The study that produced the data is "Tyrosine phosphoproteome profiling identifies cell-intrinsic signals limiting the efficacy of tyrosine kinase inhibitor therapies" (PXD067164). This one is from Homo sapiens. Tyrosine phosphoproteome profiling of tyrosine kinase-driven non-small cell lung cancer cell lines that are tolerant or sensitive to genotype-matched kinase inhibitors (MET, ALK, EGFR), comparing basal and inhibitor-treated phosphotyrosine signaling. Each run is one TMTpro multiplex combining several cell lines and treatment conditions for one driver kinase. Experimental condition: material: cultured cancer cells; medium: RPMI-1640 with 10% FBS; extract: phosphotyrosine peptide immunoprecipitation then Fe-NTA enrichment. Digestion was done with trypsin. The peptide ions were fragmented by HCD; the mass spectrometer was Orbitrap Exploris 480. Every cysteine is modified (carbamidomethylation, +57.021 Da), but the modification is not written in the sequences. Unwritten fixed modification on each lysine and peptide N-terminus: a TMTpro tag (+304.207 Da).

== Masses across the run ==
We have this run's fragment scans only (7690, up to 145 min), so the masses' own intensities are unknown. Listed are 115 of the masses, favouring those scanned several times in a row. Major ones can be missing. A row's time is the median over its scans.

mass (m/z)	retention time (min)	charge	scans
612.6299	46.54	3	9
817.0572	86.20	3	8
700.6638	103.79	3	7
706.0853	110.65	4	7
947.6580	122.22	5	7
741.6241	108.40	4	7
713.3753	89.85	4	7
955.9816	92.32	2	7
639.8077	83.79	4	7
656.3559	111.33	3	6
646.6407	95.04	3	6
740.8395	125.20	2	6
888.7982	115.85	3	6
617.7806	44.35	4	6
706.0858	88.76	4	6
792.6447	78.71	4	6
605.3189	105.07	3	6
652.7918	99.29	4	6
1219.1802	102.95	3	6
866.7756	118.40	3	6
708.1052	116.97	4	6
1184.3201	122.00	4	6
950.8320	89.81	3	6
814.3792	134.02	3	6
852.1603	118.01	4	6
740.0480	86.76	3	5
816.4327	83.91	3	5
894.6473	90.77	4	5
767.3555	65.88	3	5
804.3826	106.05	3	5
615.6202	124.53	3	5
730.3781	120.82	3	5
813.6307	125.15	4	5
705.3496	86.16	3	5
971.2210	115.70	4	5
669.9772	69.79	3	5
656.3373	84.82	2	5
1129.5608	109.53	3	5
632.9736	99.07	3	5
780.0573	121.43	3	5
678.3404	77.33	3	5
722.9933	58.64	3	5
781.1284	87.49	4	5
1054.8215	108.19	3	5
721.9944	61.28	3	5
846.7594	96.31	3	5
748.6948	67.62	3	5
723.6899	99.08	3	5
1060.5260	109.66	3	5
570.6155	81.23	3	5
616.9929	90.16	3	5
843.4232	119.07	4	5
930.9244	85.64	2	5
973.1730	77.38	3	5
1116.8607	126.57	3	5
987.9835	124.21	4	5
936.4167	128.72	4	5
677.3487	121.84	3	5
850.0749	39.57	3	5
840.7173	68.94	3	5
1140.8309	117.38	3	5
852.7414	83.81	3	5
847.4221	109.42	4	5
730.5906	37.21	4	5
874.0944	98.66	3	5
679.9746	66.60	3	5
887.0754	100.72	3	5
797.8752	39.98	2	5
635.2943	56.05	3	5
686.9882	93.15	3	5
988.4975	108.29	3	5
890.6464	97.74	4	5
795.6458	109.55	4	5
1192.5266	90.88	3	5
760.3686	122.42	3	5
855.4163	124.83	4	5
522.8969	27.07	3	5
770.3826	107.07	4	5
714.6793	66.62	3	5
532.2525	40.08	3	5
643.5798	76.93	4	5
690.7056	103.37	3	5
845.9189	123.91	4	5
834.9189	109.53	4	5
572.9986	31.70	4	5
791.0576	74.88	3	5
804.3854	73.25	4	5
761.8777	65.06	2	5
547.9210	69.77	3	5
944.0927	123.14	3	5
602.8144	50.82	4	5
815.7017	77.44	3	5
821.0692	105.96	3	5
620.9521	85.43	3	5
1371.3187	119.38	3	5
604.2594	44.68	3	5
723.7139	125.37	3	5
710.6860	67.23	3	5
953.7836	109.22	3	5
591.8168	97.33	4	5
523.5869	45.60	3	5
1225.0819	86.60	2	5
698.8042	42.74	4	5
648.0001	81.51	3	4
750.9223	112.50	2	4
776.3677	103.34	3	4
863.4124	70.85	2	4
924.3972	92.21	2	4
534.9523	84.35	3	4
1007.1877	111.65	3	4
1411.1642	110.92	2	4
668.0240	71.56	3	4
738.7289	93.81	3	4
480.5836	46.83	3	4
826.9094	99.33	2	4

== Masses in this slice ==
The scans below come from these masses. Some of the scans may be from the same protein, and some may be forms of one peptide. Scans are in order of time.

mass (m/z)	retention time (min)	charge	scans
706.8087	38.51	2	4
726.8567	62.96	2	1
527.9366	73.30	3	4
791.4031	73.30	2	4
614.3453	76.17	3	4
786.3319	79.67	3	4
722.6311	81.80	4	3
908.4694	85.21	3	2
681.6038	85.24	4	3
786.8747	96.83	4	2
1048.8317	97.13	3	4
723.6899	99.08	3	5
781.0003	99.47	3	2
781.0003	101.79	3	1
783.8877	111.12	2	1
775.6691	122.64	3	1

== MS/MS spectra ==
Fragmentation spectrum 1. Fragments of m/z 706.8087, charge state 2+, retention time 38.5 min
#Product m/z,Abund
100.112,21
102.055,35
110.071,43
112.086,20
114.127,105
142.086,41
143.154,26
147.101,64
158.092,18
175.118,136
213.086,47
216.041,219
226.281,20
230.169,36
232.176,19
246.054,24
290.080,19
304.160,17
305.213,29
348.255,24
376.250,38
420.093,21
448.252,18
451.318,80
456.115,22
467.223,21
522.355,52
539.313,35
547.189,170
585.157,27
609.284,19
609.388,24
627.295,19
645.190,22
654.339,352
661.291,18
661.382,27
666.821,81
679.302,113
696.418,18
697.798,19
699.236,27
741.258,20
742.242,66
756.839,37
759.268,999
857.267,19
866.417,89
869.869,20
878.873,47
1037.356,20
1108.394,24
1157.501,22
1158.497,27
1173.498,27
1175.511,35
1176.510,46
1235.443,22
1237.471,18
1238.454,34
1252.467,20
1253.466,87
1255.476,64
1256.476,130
Peptide call: AYDPDY(+79.97)ER (prob. 99%)
From: Tight junction protein 2 (TJP2, Q9UDY2)
Matched peaks:
- imm E, 102.055
- imm R-NH3, 112.086
- y1-NH3, 158.092
- y1, 175.118
- int DP, 213.086
- imm Y(ph), 216.041
- y2, 304.160
- whole tag, 305.213
- a1, 348.255
- b1, 376.250
- int PDY(+79.97), 456.115
- b2, 539.313
- y3, 547.189
- int PDY(+79.97)E, 585.157
- y4-NH3, 645.190
- b3, 654.339
- precursor-H2O^2, 697.798
- y5-H2O, 741.258
- y5-NH3, 742.242
- y5, 759.268
- y6-NH3, 857.267
- b5, 866.417
- y7, 1037.356

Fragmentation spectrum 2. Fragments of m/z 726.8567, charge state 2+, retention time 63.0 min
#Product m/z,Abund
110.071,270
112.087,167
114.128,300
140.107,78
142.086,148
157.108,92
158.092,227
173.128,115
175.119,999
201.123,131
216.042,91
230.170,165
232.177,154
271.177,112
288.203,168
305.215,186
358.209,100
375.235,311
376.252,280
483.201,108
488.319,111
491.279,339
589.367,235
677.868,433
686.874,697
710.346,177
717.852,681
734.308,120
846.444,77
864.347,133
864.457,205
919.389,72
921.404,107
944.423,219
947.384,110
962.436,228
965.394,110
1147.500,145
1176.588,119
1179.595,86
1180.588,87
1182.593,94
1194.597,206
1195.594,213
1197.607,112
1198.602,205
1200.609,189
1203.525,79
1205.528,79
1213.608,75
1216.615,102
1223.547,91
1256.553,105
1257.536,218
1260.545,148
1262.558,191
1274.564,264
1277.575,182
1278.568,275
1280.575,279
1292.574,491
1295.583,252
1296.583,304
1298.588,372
Peptide call: no reliable match

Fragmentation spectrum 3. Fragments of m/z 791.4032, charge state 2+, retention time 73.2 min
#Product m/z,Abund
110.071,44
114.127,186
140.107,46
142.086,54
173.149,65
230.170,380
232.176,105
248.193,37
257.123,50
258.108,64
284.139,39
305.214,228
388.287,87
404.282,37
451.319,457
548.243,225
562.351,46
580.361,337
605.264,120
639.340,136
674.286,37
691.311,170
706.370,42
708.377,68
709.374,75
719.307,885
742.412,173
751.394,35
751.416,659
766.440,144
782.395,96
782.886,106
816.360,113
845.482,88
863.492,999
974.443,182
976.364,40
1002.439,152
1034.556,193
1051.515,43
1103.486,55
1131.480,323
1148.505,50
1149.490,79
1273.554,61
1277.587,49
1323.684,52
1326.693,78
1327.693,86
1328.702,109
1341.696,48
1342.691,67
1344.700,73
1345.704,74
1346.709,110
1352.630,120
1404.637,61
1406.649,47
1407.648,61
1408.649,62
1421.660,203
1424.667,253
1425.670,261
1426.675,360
Peptide call: Y(+79.97)GNPWEK (prob. 99%)
From: Glycogen phosphorylase, brain form (PYGB, P11216) (or a close relative)
Matched peaks:
- int PW, 284.139
- whole tag, 305.214
- y1, 451.319
- b1, 548.243
- y2-H2O, 562.351
- y2, 580.361
- b2, 605.264
- a3, 691.311
- b3, 719.307
- precursor-H3PO4^2, 742.412
- y3, 766.440
- precursor-H2O^2, 782.395
- precursor-NH3^2, 782.886
- b4, 816.360
- y4-H2O, 845.482
- y4, 863.492
- a5, 974.443
- b5, 1002.439
- y6, 1034.556
- a6, 1103.486
- b6, 1131.480

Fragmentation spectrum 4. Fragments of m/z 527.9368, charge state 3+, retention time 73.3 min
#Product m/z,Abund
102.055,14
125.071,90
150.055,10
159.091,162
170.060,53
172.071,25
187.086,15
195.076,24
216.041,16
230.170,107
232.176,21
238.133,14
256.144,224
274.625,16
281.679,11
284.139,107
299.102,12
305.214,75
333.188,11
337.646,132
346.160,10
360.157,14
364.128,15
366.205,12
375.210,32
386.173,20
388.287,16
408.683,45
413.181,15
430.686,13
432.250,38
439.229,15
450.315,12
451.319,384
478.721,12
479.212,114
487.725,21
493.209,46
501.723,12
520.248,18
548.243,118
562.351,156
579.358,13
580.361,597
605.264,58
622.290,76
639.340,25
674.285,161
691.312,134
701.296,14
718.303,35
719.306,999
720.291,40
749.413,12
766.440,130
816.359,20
The same neutral mass as scan 3, at another charge and at about the same time. Shared peaks include that scan's b1, b2, b3, b4, y1, y2 and y3.
Peptide call: Y(+79.97)GNPWEK (prob. 99%)
From: Glycogen phosphorylase, brain form (PYGB, P11216) (or a close relative)
Matched peaks:
- imm E, 102.055
- imm W, 159.091
- int GN, 172.071
- imm Y(ph), 216.041
- int PW-CO, 256.144
- y2-H2O^2, 281.679
- int PW, 284.139
- whole tag, 305.214
- y3-NH3^2, 375.210
- int PWE, 413.181
- y4^2, 432.250
- y1, 451.319
- a1, 520.248
- b1, 548.243
- y2-H2O, 562.351
- y2, 580.361
- b2, 605.264
- a3, 691.312
- b3-H2O, 701.296
- b3, 719.306
- y3-NH3, 749.413
- y3, 766.440
- b4, 816.359

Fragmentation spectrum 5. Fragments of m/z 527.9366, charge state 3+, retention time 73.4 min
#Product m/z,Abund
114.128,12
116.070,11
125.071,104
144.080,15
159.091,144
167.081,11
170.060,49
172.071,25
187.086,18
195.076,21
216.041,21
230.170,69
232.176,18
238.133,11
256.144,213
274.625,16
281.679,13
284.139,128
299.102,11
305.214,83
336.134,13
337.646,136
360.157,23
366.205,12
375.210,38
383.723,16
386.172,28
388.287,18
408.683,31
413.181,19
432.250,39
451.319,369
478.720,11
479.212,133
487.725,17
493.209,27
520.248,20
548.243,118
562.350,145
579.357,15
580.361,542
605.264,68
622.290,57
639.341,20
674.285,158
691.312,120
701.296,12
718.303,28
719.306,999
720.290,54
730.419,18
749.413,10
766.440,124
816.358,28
Same precursor as scan 4 and at about the same time. Shared peaks include that scan's b1, b2, b3, b4, y1, y2, y3 and y4^2.
Peptide call: Y(+79.97)GNPWEK (prob. 99%)
From: Glycogen phosphorylase, brain form (PYGB, P11216) (or a close relative)
Matched peaks:
- imm W, 159.091
- int GN, 172.071
- imm Y(ph), 216.041
- int PW-CO, 256.144
- y2-H2O^2, 281.679
- int PW, 284.139
- whole tag, 305.214
- y3-NH3^2, 375.210
- y3^2, 383.723
- int PWE, 413.181
- y4^2, 432.250
- y1, 451.319
- a1, 520.248
- b1, 548.243
- y2-H2O, 562.350
- y2, 580.361
- b2, 605.264
- a3, 691.312
- b3-H2O, 701.296
- b3, 719.306
- y3-NH3, 749.413
- y3, 766.440
- b4, 816.358

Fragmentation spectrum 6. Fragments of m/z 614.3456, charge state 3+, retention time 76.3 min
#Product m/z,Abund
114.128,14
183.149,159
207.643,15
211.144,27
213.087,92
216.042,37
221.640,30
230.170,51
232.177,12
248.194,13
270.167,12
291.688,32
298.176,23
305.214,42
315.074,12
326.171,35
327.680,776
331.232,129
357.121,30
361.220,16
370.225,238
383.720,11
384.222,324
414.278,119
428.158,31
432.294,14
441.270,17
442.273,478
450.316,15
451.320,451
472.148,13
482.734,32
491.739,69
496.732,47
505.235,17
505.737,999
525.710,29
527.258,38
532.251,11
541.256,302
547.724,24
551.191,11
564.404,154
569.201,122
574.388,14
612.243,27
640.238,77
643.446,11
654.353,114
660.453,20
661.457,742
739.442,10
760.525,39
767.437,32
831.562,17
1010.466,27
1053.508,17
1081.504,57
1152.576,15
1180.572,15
Peptide call: HPDIY(+79.97)AVPIK (prob. 99%)
From: Tight junction protein 2 (TJP2, Q9UDY2)
Matched peaks:
- int PI-CO, 183.149
- int PI, 211.144
- int PD, 213.087
- imm Y(ph), 216.042
- b1^2, 221.640
- b2^2, 270.167
- whole tag, 305.214
- int Y(+79.97)A, 315.074
- int PDI, 326.171
- b3^2, 327.680
- y3^2, 331.232
- int IY(+79.97), 357.121
- b4^2, 384.222
- a1, 414.278
- int IY(+79.97)A, 428.158
- b1, 442.273
- y1, 451.320
- int DIY(+79.97), 472.148
- b5-H2O^2, 496.732
- b5^2, 505.737
- b6-H2O^2, 532.251
- b6^2, 541.256
- y2, 564.404
- int PDIY(+79.97), 569.201
- int PDIY(+79.97)A, 640.238
- y3-H2O, 643.446
- b3, 654.353
- y3, 661.457
- a4, 739.442
- y4, 760.525
- b4, 767.437
- y5, 831.562
- b5, 1010.466
- a6, 1053.508
- b6, 1081.504
- a7, 1152.576
- b7, 1180.572

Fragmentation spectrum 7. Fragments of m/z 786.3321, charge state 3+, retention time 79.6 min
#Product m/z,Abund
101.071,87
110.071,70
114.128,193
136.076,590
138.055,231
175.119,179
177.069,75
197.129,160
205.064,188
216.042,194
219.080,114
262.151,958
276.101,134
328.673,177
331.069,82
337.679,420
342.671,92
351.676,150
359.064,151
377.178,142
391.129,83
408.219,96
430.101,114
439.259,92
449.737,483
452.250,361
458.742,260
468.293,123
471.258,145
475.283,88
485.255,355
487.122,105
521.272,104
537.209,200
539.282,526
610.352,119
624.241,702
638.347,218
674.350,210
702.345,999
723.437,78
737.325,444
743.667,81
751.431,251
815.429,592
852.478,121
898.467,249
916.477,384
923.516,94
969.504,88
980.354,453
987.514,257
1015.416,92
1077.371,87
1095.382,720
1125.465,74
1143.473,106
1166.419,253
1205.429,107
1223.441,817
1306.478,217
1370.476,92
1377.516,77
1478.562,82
Peptide call: M(+15.99)SYLTAM(+15.99)GADY(+79.97)LSCDSR (prob. 99%)
From: Tight junction protein 2 (TJP2, Q9UDY2)
Matched peaks:
- imm Y, 136.076
- y1, 175.119
- int M(+15.99)G-CO, 177.069
- int M(+15.99)G, 205.064
- imm Y(ph), 216.042
- int AM(+15.99), 219.080
- y2, 262.151
- int AM(+15.99)G, 276.101
- int DY(+79.97)-CO, 331.069
- int DY(+79.97), 359.064
- y3, 377.178
- int M(+15.99)GAD, 391.129
- int ADY(+79.97), 430.101
- b1, 452.250
- b2-CH4SO, 475.283
- int GADY(+79.97), 487.122
- b2-H2O, 521.272
- y4, 537.209
- b2, 539.282
- y5, 624.241
- b3-CH4SO, 638.347
- a3, 674.350
- b3, 702.345
- y6, 737.325
- b4-CH4SO, 751.431
- b4, 815.429
- b5-CH4SO, 852.478
- b5-H2O, 898.467
- b5, 916.477
- b6-CH4SO, 923.516
- b6-H2O, 969.504
- y7, 980.354
- b6, 987.514
- y8-H2O, 1077.371
- y8, 1095.382
- y9, 1166.419
- y10-H2O, 1205.429
- y10, 1223.441
- y11-CH4SO, 1306.478
- y11, 1370.476
- y12-CH4SO, 1377.516
- y13-CH4SO, 1478.562

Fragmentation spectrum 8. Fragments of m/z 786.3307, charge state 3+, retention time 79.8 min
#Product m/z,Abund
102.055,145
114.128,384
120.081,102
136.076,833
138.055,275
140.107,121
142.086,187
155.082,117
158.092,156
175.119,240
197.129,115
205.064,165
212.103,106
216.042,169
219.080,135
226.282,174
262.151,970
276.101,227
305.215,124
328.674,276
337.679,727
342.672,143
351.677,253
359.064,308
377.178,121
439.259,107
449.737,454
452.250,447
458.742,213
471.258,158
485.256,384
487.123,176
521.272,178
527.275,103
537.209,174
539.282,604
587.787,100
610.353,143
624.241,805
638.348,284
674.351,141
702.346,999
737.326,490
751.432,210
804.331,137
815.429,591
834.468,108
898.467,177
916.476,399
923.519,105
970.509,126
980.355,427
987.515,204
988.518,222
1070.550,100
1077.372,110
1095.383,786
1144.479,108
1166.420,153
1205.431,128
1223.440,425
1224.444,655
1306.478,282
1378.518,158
Same precursor as scan 7 and at about the same time. The peaks in common include that scan's y3, y4, y5, y6, y7, y8, y9 and y10.
Peptide call: M(+15.99)SYLTAM(+15.99)GADY(+79.97)LSCDSR (prob. 99%)
From: Tight junction protein 2 (TJP2, Q9UDY2)
Matched peaks:
- imm Y, 136.076
- y1-NH3, 158.092
- y1, 175.119
- int M(+15.99)G, 205.064
- imm Y(ph), 216.042
- int AM(+15.99), 219.080
- y2, 262.151
- int AM(+15.99)G, 276.101
- whole tag, 305.215
- int DY(+79.97), 359.064
- y3, 377.178
- b1, 452.250
- int GADY(+79.97), 487.123
- b2-H2O, 521.272
- y4, 537.209
- b2, 539.282
- y5, 624.241
- b3-CH4SO, 638.348
- a3, 674.351
- b3, 702.346
- y6, 737.326
- b4-CH4SO, 751.432
- b4, 815.429
- b5-H2O, 898.467
- b5, 916.476
- b6-CH4SO, 923.519
- y7, 980.355
- b6, 987.515
- b6 13C, 988.518
- b7-CH4SO, 1070.550
- y8-H2O, 1077.372
- y8, 1095.383
- y9, 1166.420
- y10-H2O, 1205.431
- y10, 1223.440
- y11-CH4SO, 1306.478

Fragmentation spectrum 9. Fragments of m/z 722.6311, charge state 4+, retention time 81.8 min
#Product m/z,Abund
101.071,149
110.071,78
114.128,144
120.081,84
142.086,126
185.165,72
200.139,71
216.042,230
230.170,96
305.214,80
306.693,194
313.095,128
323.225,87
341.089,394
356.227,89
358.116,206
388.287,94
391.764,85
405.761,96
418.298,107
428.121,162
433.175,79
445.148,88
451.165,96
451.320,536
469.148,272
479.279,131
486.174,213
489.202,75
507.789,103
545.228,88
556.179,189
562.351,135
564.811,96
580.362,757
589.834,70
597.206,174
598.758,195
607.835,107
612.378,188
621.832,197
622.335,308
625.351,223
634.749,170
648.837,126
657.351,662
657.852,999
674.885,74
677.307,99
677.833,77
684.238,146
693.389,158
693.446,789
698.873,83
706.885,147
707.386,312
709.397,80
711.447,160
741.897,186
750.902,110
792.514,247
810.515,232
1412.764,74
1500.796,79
Peptide call: LGHVVM(+15.99)GNNAVSPY(+79.97)QQVIEK (prob. 80%) or LGHVVM(+15.99)GNNAVS(+79.97)PYQQVIEK (prob. 20%)
From: Eukaryotic translation initiation factor 3 subunit E (EIF3E, P60228)
Matched peaks, assuming the first:
- imm Q, 101.071
- imm H, 110.071
- imm Y(ph), 216.042
- whole tag, 305.214
- b3^2, 306.693
- int PY(+79.97)-CO, 313.095
- int PY(+79.97), 341.089
- b4^2, 356.227
- b5^2, 405.761
- b1, 418.298
- int SPY(+79.97), 428.121
- y1, 451.320
- int PY(+79.97)Q, 469.148
- b6^2, 479.279
- b7^2, 507.789
- int SPY(+79.97)Q, 556.179
- y2-H2O, 562.351
- b8^2, 564.811
- y2, 580.362
- int PY(+79.97)QQ, 597.206
- b3, 612.378
- b9^2, 621.832
- b10-NH3^2, 648.837
- b10^2, 657.351
- b10^2 13C, 657.852
- y3, 693.446
- b11^2, 706.885
- b4, 711.447
- y4, 792.514
- b5, 810.515
- b11, 1412.764

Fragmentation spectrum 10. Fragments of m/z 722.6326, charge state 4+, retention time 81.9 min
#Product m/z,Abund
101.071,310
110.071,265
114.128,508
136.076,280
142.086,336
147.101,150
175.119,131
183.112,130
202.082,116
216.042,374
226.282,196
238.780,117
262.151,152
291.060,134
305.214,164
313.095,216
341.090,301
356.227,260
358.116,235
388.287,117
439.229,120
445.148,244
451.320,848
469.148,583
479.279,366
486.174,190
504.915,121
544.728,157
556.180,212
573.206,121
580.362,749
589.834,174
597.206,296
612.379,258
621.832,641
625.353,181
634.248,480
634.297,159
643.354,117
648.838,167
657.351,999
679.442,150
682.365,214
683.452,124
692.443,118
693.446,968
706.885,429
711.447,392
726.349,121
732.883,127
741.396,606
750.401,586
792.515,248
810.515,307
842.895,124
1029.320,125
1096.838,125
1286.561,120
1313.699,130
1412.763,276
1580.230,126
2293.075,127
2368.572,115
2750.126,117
Peptide call: LGHVVM(+15.99)GNNAVSPY(+79.97)QQVIEK (prob. 90%) or LGHVVM(+15.99)GNNAVS(+79.97)PYQQVIEK (prob. 10%)
From: Eukaryotic translation initiation factor 3 subunit E (EIF3E, P60228)
Matched peaks, assuming the first:
- imm Q, 101.071
- imm H, 110.071
- imm Y, 136.076
- imm Y(ph), 216.042
- whole tag, 305.214
- int PY(+79.97)-CO, 313.095
- int PY(+79.97), 341.090
- b4^2, 356.227
- y1, 451.320
- int PY(+79.97)Q, 469.148
- b6^2, 479.279
- int SPY(+79.97)Q, 556.180
- y2, 580.362
- int PY(+79.97)QQ, 597.206
- b3, 612.379
- b9^2, 621.832
- b10-NH3^2, 648.838
- b10^2, 657.351
- a4, 683.452
- y3, 693.446
- b11^2, 706.885
- b4, 711.447
- b12-H2O^2, 741.396
- b12^2, 750.401
- y4, 792.515
- b5, 810.515
- b10, 1313.699
- b11, 1412.763

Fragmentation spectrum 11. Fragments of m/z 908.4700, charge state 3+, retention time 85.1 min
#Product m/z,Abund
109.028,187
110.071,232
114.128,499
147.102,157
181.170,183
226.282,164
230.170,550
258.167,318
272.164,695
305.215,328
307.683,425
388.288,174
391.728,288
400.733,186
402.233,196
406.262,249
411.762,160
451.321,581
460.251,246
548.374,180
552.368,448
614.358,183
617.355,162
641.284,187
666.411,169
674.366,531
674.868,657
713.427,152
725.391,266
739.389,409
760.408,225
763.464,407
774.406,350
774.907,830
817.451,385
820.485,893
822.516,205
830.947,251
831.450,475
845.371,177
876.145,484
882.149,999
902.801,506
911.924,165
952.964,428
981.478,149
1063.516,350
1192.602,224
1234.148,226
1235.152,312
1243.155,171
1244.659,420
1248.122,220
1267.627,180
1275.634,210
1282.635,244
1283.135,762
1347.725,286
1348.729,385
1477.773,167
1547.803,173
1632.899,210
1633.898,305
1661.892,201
Peptide call: TFLRPSPEDEAIY(+79.97)GPNTK (prob. 99%)
From: Tight junction protein 2 (TJP2, Q9UDY2)
Matched peaks:
- whole tag, 305.215
- y5-NH3^2, 402.233
- b1, 406.262
- b4^2, 411.762
- y1, 451.321
- y2, 552.368
- b3, 666.411
- b9^2, 674.366
- b9^2 13C, 674.868
- y4, 763.464
- b11^2, 774.406
- y5, 820.485
- b4, 822.516
- b12^2, 830.947
- b12^2 13C, 831.450
- precursor-NH3^3, 902.801
- y6, 1063.516
- b9, 1347.725
- b9 13C, 1348.729
- b11, 1547.803

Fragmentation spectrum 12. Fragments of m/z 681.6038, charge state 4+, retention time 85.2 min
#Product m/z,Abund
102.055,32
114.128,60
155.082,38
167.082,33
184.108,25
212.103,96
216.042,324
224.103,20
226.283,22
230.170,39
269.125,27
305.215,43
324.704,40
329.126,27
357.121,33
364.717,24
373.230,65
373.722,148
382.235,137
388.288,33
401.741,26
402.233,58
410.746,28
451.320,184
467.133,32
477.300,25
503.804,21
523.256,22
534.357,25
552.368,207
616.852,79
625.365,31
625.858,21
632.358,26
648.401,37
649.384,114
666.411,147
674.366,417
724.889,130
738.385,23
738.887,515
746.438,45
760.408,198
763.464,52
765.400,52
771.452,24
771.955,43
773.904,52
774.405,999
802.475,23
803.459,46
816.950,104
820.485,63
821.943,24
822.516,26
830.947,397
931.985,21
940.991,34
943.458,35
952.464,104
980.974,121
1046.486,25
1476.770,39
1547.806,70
The same neutral mass as scan 11, in a different charge state and at about the same time. Recurring here: scan 11's b9^2, b11, b11^2, b12^2, y1, y2, y4 and y5.
Peptide call: TFLRPSPEDEAIY(+79.97)GPNTK (prob. 99%)
From: Tight junction protein 2 (TJP2, Q9UDY2)
Matched peaks:
- imm E, 102.055
- int GP, 155.082
- int PN-CO, 184.108
- int PN, 212.103
- imm Y(ph), 216.042
- int GPN, 269.125
- whole tag, 305.215
- y3-H2O^2, 324.704
- int IY(+79.97)-CO, 329.126
- int IY(+79.97), 357.121
- y4-H2O^2, 373.230
- y4-NH3^2, 373.722
- y4^2, 382.235
- y5-H2O^2, 401.741
- y5-NH3^2, 402.233
- y5^2, 410.746
- y1, 451.320
- b6^2, 503.804
- y6-H2O^2, 523.256
- y2-H2O, 534.357
- y2, 552.368
- b8^2, 616.852
- b3-H2O, 648.401
- y3-NH3, 649.384
- b3, 666.411
- b9^2, 674.366
- b10^2, 738.887
- y4-NH3, 746.438
- y4, 763.464
- b11-H2O^2, 765.400
- b11^2, 774.405
- y5-H2O, 802.475
- y5-NH3, 803.459
- y5, 820.485
- b12-H2O^2, 821.943
- b4, 822.516
- b12^2, 830.947
- b13-H2O^2, 943.458
- b13^2, 952.464
- b14^2, 980.974
- y6-NH3, 1046.486
- b10, 1476.770
- b11, 1547.806

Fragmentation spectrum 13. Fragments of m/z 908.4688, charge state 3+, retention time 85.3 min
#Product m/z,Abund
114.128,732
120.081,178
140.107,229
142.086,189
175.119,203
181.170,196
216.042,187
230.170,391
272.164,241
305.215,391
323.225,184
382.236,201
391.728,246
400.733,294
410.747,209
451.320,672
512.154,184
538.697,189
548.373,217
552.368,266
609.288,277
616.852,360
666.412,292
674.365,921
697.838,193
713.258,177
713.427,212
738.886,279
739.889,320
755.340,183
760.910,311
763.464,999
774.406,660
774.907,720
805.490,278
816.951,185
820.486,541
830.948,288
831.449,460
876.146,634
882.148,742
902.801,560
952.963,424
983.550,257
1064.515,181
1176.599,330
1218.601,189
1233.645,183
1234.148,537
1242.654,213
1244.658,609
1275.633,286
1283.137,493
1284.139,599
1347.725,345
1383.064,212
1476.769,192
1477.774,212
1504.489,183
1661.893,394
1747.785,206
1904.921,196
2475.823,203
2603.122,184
The same neutral mass as scan 12, in a different charge state and at about the same time. The peaks in common include that scan's b11^2, b12^2, y1, y2, y4, y4^2, y5 and y5^2.
Peptide call: TFLRPSPEDEAIY(+79.97)GPNTK (prob. 99%)
From: Tight junction protein 2 (TJP2, Q9UDY2)
Matched peaks:
- imm F, 120.081
- imm Y(ph), 216.042
- whole tag, 305.215
- y4^2, 382.236
- y5^2, 410.747
- y1, 451.320
- int Y(+79.97)GPN, 512.154
- y2, 552.368
- b8^2, 616.852
- b3, 666.412
- b9^2, 674.365
- b10^2, 738.886
- y4, 763.464
- b11^2, 774.406
- b11^2 13C, 774.907
- b4-NH3, 805.490
- y5, 820.486
- b12^2, 830.948
- b12^2 13C, 831.449
- precursor-NH3^3, 902.801
- y7, 1176.599
- b9, 1347.725
- b10, 1476.769
- b10 13C, 1477.774

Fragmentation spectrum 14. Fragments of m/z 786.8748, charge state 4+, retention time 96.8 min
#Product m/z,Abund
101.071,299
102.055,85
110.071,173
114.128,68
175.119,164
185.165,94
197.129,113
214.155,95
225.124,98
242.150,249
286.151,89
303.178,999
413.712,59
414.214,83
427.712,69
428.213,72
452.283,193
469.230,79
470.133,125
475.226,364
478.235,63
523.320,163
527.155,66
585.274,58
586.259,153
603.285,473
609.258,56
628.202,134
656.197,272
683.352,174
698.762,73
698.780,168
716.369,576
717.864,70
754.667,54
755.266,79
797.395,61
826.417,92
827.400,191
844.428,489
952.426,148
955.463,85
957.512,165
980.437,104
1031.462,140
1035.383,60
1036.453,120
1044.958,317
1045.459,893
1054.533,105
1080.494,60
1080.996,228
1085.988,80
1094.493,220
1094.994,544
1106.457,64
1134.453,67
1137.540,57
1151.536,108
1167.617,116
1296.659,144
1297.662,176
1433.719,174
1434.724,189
Peptide call: FACNGTVIEHPEY(+79.97)GEVIQLQGDQR (prob. 99%)
From: Eukaryotic translation initiation factor 1b (EIF1B, O60739) (or a close relative)
Matched peaks:
- imm Q, 101.071
- imm E, 102.055
- imm H, 110.071
- y1, 175.119
- int IQ-CO, 214.155
- int IQ, 242.150
- y2-NH3, 286.151
- y2, 303.178
- y7-H2O^2, 413.712
- b1, 452.283
- int PEY(+79.97), 470.133
- y4, 475.226
- b2, 523.320
- int PEY(+79.97)G, 527.155
- y5-H2O, 585.274
- y5-NH3, 586.259
- y5, 603.285
- int PEY(+79.97)GE, 656.197
- b3, 683.352
- y6, 716.369
- int PEY(+79.97)GEV, 755.266
- b4, 797.395
- y7-H2O, 826.417
- y7-NH3, 827.400
- y7, 844.428
- b6, 955.463
- y8, 957.512
- b14^2, 980.437
- b15-NH3^2, 1036.453
- b15^2, 1044.958
- b7, 1054.533
- b16-NH3^2, 1085.988
- b16^2, 1094.493
- b16^2 13C, 1094.994
- b8, 1167.617
- b9, 1296.659
- b9 13C, 1297.662
- b10, 1433.719
- b10 13C, 1434.724

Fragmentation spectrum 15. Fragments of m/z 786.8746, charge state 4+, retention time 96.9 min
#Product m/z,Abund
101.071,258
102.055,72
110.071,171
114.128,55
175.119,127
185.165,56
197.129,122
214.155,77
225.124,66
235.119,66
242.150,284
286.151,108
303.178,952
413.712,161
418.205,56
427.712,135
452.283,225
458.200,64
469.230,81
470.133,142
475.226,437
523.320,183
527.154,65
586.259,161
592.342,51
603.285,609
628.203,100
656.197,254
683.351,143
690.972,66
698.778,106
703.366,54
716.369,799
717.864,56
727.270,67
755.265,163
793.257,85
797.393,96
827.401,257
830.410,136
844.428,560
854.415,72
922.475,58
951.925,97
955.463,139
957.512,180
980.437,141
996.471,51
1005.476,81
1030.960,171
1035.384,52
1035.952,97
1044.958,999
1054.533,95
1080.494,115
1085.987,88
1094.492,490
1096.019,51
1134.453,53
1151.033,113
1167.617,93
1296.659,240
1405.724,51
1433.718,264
Same precursor as scan 14 and at about the same time. Recurring here: that scan's b16^2, y1, y2, y4, y5, y6, y7 and y8.
Peptide call: FACNGTVIEHPEY(+79.97)GEVIQLQGDQR (prob. 99%)
From: Eukaryotic translation initiation factor 1b (EIF1B, O60739) (or a close relative)
Matched peaks:
- imm Q, 101.071
- imm E, 102.055
- imm H, 110.071
- y1, 175.119
- int IQ-CO, 214.155
- int HP, 235.119
- int IQ, 242.150
- y2-NH3, 286.151
- y2, 303.178
- y7-H2O^2, 413.712
- y3, 418.205
- b1, 452.283
- y4-NH3, 458.200
- int PEY(+79.97), 470.133
- y4, 475.226
- b2, 523.320
- int PEY(+79.97)G, 527.154
- y5-NH3, 586.259
- y5, 603.285
- int PEY(+79.97)GE, 656.197
- b3, 683.351
- y6, 716.369
- int PEY(+79.97)GEV, 755.265
- b4, 797.393
- y7-NH3, 827.401
- b12^2, 830.410
- y7, 844.428
- b5, 854.415
- b13^2, 951.925
- b6, 955.463
- y8, 957.512
- b14^2, 980.437
- b15-H2O^2, 1035.952
- b15^2, 1044.958
- b7, 1054.533
- b16-NH3^2, 1085.987
- b16^2, 1094.492
- b17^2, 1151.033
- b8, 1167.617
- b9, 1296.659
- a10, 1405.724
- b10, 1433.718

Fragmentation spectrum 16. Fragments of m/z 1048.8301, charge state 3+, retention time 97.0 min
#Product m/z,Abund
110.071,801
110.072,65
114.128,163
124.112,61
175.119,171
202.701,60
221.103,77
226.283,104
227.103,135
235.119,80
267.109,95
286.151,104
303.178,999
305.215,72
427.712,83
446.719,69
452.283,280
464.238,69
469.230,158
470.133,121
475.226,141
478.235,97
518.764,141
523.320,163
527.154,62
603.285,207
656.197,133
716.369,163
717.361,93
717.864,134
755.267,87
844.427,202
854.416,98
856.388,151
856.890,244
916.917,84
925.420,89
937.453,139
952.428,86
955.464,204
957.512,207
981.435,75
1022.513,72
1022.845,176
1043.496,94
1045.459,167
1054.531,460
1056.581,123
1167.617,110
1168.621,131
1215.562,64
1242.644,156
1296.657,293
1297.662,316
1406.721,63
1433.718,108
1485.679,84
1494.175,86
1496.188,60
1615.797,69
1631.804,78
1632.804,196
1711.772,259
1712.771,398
Same neutral mass as scan 15, in a different charge state and at about the same time. Shared peaks include that scan's b10, y1, y2, y4, y5, y6, y7 and y8.
Peptide call: FACNGTVIEHPEY(+79.97)GEVIQLQGDQR (prob. 99%)
From: Eukaryotic translation initiation factor 1b (EIF1B, O60739) (or a close relative)
Matched peaks:
- imm H, 110.071
- y1, 175.119
- int PE, 227.103
- int HP, 235.119
- int EH, 267.109
- y2-NH3, 286.151
- y2, 303.178
- whole tag, 305.215
- b1, 452.283
- int PEY(+79.97), 470.133
- y4, 475.226
- b2, 523.320
- int PEY(+79.97)G, 527.154
- y5, 603.285
- int PEY(+79.97)GE, 656.197
- y6, 716.369
- b10^2, 717.361
- b10^2 13C, 717.864
- int PEY(+79.97)GEV, 755.267
- y7, 844.427
- b5, 854.416
- y14^2, 856.388
- y14^2 13C, 856.890
- b6-H2O, 937.453
- b6, 955.464
- y8, 957.512
- b7, 1054.531
- y9, 1056.581
- b8, 1167.617
- b8 13C, 1168.621
- y11, 1242.644
- b9, 1296.657
- b9 13C, 1297.662
- b10, 1433.718
- y12, 1485.679
- y14, 1711.772
- y14 13C, 1712.771

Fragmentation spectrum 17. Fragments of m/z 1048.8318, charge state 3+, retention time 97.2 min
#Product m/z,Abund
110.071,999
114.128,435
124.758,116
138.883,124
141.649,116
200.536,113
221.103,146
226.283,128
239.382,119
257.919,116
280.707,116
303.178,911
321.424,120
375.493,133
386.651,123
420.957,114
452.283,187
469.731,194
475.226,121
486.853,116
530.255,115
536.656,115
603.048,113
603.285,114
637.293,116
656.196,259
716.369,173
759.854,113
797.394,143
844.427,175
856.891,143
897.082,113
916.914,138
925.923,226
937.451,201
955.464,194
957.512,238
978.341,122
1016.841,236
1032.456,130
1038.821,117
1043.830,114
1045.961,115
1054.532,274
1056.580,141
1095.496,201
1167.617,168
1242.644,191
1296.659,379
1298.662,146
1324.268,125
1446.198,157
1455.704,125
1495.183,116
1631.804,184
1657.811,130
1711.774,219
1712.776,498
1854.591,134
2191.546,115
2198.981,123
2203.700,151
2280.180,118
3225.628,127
The same neutral mass as scan 14, at another charge and at about the same time. Shared peaks include that scan's b8, b9, y2, y4, y5, y6, y7 and y8.
Peptide call: FACNGTVIEHPEY(+79.97)GEVIQLQGDQR (prob. 99%)
From: Eukaryotic translation initiation factor 1b (EIF1B, O60739) (or a close relative)
Matched peaks:
- imm H, 110.071
- y2, 303.178
- b1, 452.283
- y4, 475.226
- y5, 603.285
- int PEY(+79.97)GE, 656.196
- y6, 716.369
- b4, 797.394
- y7, 844.427
- b6-H2O, 937.451
- b6, 955.464
- y8, 957.512
- b7, 1054.532
- y9, 1056.580
- b8, 1167.617
- y11, 1242.644
- b9, 1296.659
- y14, 1711.774

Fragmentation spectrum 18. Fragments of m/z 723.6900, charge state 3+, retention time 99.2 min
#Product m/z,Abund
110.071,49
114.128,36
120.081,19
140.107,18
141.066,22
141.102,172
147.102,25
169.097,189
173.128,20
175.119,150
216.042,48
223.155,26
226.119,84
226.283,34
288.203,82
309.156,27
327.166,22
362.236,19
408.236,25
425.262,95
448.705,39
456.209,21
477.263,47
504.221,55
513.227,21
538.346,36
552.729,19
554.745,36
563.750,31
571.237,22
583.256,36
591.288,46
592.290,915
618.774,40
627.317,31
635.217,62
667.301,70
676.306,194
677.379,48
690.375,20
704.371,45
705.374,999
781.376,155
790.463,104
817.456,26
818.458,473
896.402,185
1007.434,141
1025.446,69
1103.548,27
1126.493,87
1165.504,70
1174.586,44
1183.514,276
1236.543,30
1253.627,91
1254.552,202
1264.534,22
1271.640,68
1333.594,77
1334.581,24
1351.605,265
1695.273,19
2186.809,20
Peptide call: GDDLLPAGTEDY(+79.97)IHIR (prob. 99%)
From: Eukaryotic translation initiation factor 1b (EIF1B, O60739) (or a close relative)
Matched peaks:
- imm H, 110.071
- int PA-CO, 141.102
- int PA, 169.097
- y1, 175.119
- imm Y(ph), 216.042
- int PAG, 226.119
- y2, 288.203
- int PAGT, 327.166
- b1, 362.236
- y3-NH3, 408.236
- y3, 425.262
- y6^2, 448.705
- int PAGTE, 456.209
- b2, 477.263
- y7-H2O^2, 504.221
- y7^2, 513.227
- y4, 538.346
- y8-H2O^2, 554.745
- y8^2, 563.750
- int PAGTED, 571.237
- y9-H2O^2, 583.256
- b3, 592.290
- y10-H2O^2, 618.774
- y11-H2O^2, 667.301
- y11^2, 676.306
- a4, 677.379
- b4, 705.374
- y5, 781.376
- a5, 790.463
- b5, 818.458
- y6, 896.402
- y7-H2O, 1007.434
- y7, 1025.446
- y8, 1126.493
- y9-H2O, 1165.504
- y9, 1183.514
- y10-H2O, 1236.543
- y10, 1254.552
- y11-H2O, 1333.594
- y11-NH3, 1334.581
- y11, 1351.605

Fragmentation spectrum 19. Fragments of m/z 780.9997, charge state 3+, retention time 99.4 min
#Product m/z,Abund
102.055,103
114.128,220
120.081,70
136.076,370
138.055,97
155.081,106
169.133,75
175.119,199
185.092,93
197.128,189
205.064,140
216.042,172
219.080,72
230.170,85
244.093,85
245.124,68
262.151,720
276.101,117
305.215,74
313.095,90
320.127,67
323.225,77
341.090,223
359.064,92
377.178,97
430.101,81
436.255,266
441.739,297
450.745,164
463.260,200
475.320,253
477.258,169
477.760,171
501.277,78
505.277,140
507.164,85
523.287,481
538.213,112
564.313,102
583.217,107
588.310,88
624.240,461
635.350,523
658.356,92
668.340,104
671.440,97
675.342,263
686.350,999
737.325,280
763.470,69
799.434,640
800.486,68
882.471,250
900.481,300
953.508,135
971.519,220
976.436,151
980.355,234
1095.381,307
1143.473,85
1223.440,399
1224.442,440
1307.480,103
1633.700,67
Relative to scan 8, this peptide measures about 15.99 Da lighter. The peaks in common include that scan's y1, y2, y3, y5, y6, y7, y8 and y10. Moved by the same mass: scan 8's b1 to 436.255, b2 to 523.287, b3 to 686.350, b4 to 799.434, b5 to 900.481.
Peptide call: MSYLTAM(+15.99)GADY(+79.97)LSCDSR (prob. 99%)
From: Tight junction protein 2 (TJP2, Q9UDY2)
Matched peaks:
- imm Y, 136.076
- y1, 175.119
- int M(+15.99)G, 205.064
- imm Y(ph), 216.042
- int AM(+15.99), 219.080
- int GAD, 244.093
- y2-NH3, 245.124
- y2, 262.151
- int AM(+15.99)G, 276.101
- whole tag, 305.215
- int TAM(+15.99), 320.127
- int DY(+79.97), 359.064
- y3, 377.178
- int ADY(+79.97), 430.101
- b1, 436.255
- b2-H2O, 505.277
- b2, 523.287
- y5, 624.240
- a3, 658.356
- b3-H2O, 668.340
- b3, 686.350
- y6, 737.325
- b4, 799.434
- b5-H2O, 882.471
- b5, 900.481
- b6-H2O, 953.508
- b6, 971.519
- y7, 980.355
- y8, 1095.381
- y10, 1223.440
- y10 13C, 1224.442

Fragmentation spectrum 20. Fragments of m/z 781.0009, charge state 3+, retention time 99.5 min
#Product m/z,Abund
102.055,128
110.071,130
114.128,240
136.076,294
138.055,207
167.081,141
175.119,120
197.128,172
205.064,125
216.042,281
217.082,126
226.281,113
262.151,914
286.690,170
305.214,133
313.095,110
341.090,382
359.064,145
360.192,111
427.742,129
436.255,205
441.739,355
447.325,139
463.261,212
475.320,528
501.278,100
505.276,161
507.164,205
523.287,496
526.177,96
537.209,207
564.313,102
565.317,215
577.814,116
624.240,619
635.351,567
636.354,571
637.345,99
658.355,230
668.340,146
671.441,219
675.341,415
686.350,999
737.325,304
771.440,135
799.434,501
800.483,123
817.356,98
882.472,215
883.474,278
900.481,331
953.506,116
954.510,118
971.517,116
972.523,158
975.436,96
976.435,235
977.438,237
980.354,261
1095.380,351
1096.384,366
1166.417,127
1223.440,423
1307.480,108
Same precursor as scan 19 and at about the same time. The peaks in common include scan 19's b6, y1, y2, y5, y6, y7, y8 and y10.
Peptide call: MSYLTAM(+15.99)GADY(+79.97)LSCDSR (prob. 99%)
From: Tight junction protein 2 (TJP2, Q9UDY2)
Matched peaks:
- imm Y, 136.076
- y1, 175.119
- int M(+15.99)G, 205.064
- imm Y(ph), 216.042
- y2, 262.151
- whole tag, 305.214
- int DY(+79.97), 359.064
- b1, 436.255
- b2-H2O, 505.276
- b2, 523.287
- y4, 537.209
- y5, 624.240
- a3, 658.355
- b3-H2O, 668.340
- b3, 686.350
- y6, 737.325
- a4, 771.440
- b4, 799.434
- b5-H2O, 882.472
- b5, 900.481
- b6-H2O, 953.506
- b6-H2O 13C, 954.510
- b6, 971.517
- y7, 980.354
- y8, 1095.380
- y8 13C, 1096.384
- y9, 1166.417
- y10, 1223.440

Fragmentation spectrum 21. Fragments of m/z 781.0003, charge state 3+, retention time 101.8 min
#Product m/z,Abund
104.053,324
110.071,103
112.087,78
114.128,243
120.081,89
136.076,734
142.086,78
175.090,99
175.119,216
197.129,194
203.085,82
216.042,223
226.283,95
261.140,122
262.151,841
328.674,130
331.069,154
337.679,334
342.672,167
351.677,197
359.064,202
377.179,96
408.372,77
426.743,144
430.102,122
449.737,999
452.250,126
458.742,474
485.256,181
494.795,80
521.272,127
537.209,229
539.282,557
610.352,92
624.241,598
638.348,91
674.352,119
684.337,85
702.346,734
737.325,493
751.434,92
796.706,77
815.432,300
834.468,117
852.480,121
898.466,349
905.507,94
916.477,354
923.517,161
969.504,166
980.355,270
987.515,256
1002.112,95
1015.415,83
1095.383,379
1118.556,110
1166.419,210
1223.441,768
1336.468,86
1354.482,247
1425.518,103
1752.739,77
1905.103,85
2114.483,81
Same precursor as scan 19, but 2 min later. A modification may sit on another residue here, which would move the fragments between the two sites. The peaks in common include that scan's y1, y2, y3, y5, y6, y7, y8 and y10.
Peptide call: M(+15.99)SYLTAMGADY(+79.97)LSCDSR (prob. 99%)
From: Tight junction protein 2 (TJP2, Q9UDY2)
Matched peaks:
- imm M, 104.053
- imm R-NH3, 112.087
- imm Y, 136.076
- int AM-CO, 175.090
- y1, 175.119
- int AM, 203.085
- imm Y(ph), 216.042
- y2, 262.151
- int DY(+79.97)-CO, 331.069
- int DY(+79.97), 359.064
- y3, 377.179
- int ADY(+79.97), 430.102
- b1, 452.250
- b2-H2O, 521.272
- y4, 537.209
- b2, 539.282
- y5, 624.241
- b3-CH4SO, 638.348
- a3, 674.352
- b3-H2O, 684.337
- b3, 702.346
- y6, 737.325
- b4-CH4SO, 751.434
- b4, 815.432
- b5-CH4SO, 852.480
- b5-H2O, 898.466
- b5, 916.477
- b6-CH4SO, 923.517
- b6-H2O, 969.504
- y7, 980.355
- b6, 987.515
- y8, 1095.383
- b7, 1118.556
- y9, 1166.419
- y10, 1223.441
- y11-H2O, 1336.468
- y11, 1354.482
- y12, 1425.518

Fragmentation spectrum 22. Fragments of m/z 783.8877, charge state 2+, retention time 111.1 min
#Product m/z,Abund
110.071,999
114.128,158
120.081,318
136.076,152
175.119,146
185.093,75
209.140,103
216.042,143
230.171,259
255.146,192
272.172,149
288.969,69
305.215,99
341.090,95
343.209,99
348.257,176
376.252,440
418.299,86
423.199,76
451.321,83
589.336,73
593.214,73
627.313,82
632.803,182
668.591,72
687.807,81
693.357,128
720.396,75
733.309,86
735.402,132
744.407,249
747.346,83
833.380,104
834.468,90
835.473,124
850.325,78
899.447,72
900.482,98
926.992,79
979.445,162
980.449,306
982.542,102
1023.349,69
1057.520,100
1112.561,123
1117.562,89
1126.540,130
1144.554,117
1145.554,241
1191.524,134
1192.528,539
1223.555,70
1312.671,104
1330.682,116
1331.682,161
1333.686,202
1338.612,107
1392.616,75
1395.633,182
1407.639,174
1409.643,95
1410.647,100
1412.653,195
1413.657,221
Peptide call: APDFVFY(+79.97)APR (prob. 99%)
From: Ezrin (EZR, P15311) (or a close relative)
Matched peaks:
- imm F, 120.081
- imm Y, 136.076
- y1, 175.119
- imm Y(ph), 216.042
- y2-NH3, 255.146
- y2, 272.172
- whole tag, 305.215
- y3, 343.209
- a1, 348.257
- b1, 376.252
- y5, 733.309
- b4, 735.402
- b5, 834.468
- y7, 979.445
- y9, 1191.524

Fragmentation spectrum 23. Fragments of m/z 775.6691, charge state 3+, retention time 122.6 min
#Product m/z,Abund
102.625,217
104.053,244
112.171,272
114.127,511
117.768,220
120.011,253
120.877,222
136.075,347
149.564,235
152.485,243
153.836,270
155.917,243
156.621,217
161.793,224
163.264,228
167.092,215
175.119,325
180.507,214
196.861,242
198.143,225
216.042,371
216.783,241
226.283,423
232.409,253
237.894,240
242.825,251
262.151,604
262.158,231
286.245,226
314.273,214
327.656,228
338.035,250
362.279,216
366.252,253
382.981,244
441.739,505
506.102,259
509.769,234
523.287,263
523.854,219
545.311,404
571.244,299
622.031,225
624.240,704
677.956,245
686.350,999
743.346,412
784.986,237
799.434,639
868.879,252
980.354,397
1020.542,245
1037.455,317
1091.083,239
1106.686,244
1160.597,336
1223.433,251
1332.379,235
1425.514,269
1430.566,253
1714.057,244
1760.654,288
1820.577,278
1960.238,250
Relative to scan 19, this peptide measures about 15.99 Da lighter. Shared peaks include scan 19's b2, b3, b4, y1, y2, y5, y7 and y10.
Peptide call: MSYLTAMGADY(+79.97)LSCDSR (prob. 99%)
From: Tight junction protein 2 (TJP2, Q9UDY2)
Matched peaks:
- imm M, 104.053
- imm Y, 136.075
- y1, 175.119
- imm Y(ph), 216.042
- y2, 262.151
- b2, 523.287
- y5, 624.240
- b3, 686.350
- b4, 799.434
- y7, 980.354
- y10, 1223.433
- y12, 1425.514

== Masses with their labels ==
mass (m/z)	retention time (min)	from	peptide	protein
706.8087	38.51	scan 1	AYDPDY(+79.97)ER	TJP2
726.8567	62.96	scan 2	unassigned	-
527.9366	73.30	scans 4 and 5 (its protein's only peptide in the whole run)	Y(+79.97)GNPWEK	PYGB (or a close relative) (rests on one peptide)
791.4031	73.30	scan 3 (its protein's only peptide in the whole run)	Y(+79.97)GNPWEK	PYGB (or a close relative) (rests on one peptide)
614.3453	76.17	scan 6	HPDIY(+79.97)AVPIK	TJP2
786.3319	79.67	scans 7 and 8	M(+15.99)SYLTAM(+15.99)GADY(+79.97)LSCDSR	TJP2
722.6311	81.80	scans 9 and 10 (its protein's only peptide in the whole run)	LGHVVM(+15.99)GNNAVSPY(+79.97)QQVIEK (site uncertain)	EIF3E (rests on one peptide)
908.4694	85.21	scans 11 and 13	TFLRPSPEDEAIY(+79.97)GPNTK	TJP2
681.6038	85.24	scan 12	TFLRPSPEDEAIY(+79.97)GPNTK	TJP2
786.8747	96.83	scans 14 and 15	FACNGTVIEHPEY(+79.97)GEVIQLQGDQR	EIF1B (or a close relative)
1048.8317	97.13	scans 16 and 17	FACNGTVIEHPEY(+79.97)GEVIQLQGDQR	EIF1B (or a close relative)
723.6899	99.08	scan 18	GDDLLPAGTEDY(+79.97)IHIR	EIF1B (or a close relative)
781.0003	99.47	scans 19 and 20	MSYLTAM(+15.99)GADY(+79.97)LSCDSR	TJP2
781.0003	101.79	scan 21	M(+15.99)SYLTAMGADY(+79.97)LSCDSR	TJP2
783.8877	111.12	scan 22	APDFVFY(+79.97)APR	EZR (or a close relative)
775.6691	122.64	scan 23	MSYLTAMGADY(+79.97)LSCDSR	TJP2

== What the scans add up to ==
- Scans 1, 6, 7, 8, 11, 12, 13, 19, 20, 21 and 23: 4 peptides of Tight junction protein 2 (TJP2, Q9UDY2). These scans cover residues 256-263, 494-511, 901-917 and 1114-1123 of its 1190 residues.
- Scans 14, 15, 16, 17 and 18: 2 peptides of Eukaryotic translation initiation factor 1b (EIF1B, O60739). These scans cover residues 19-34 and 67-90 of its 113 residues. Each could also come from a close relative.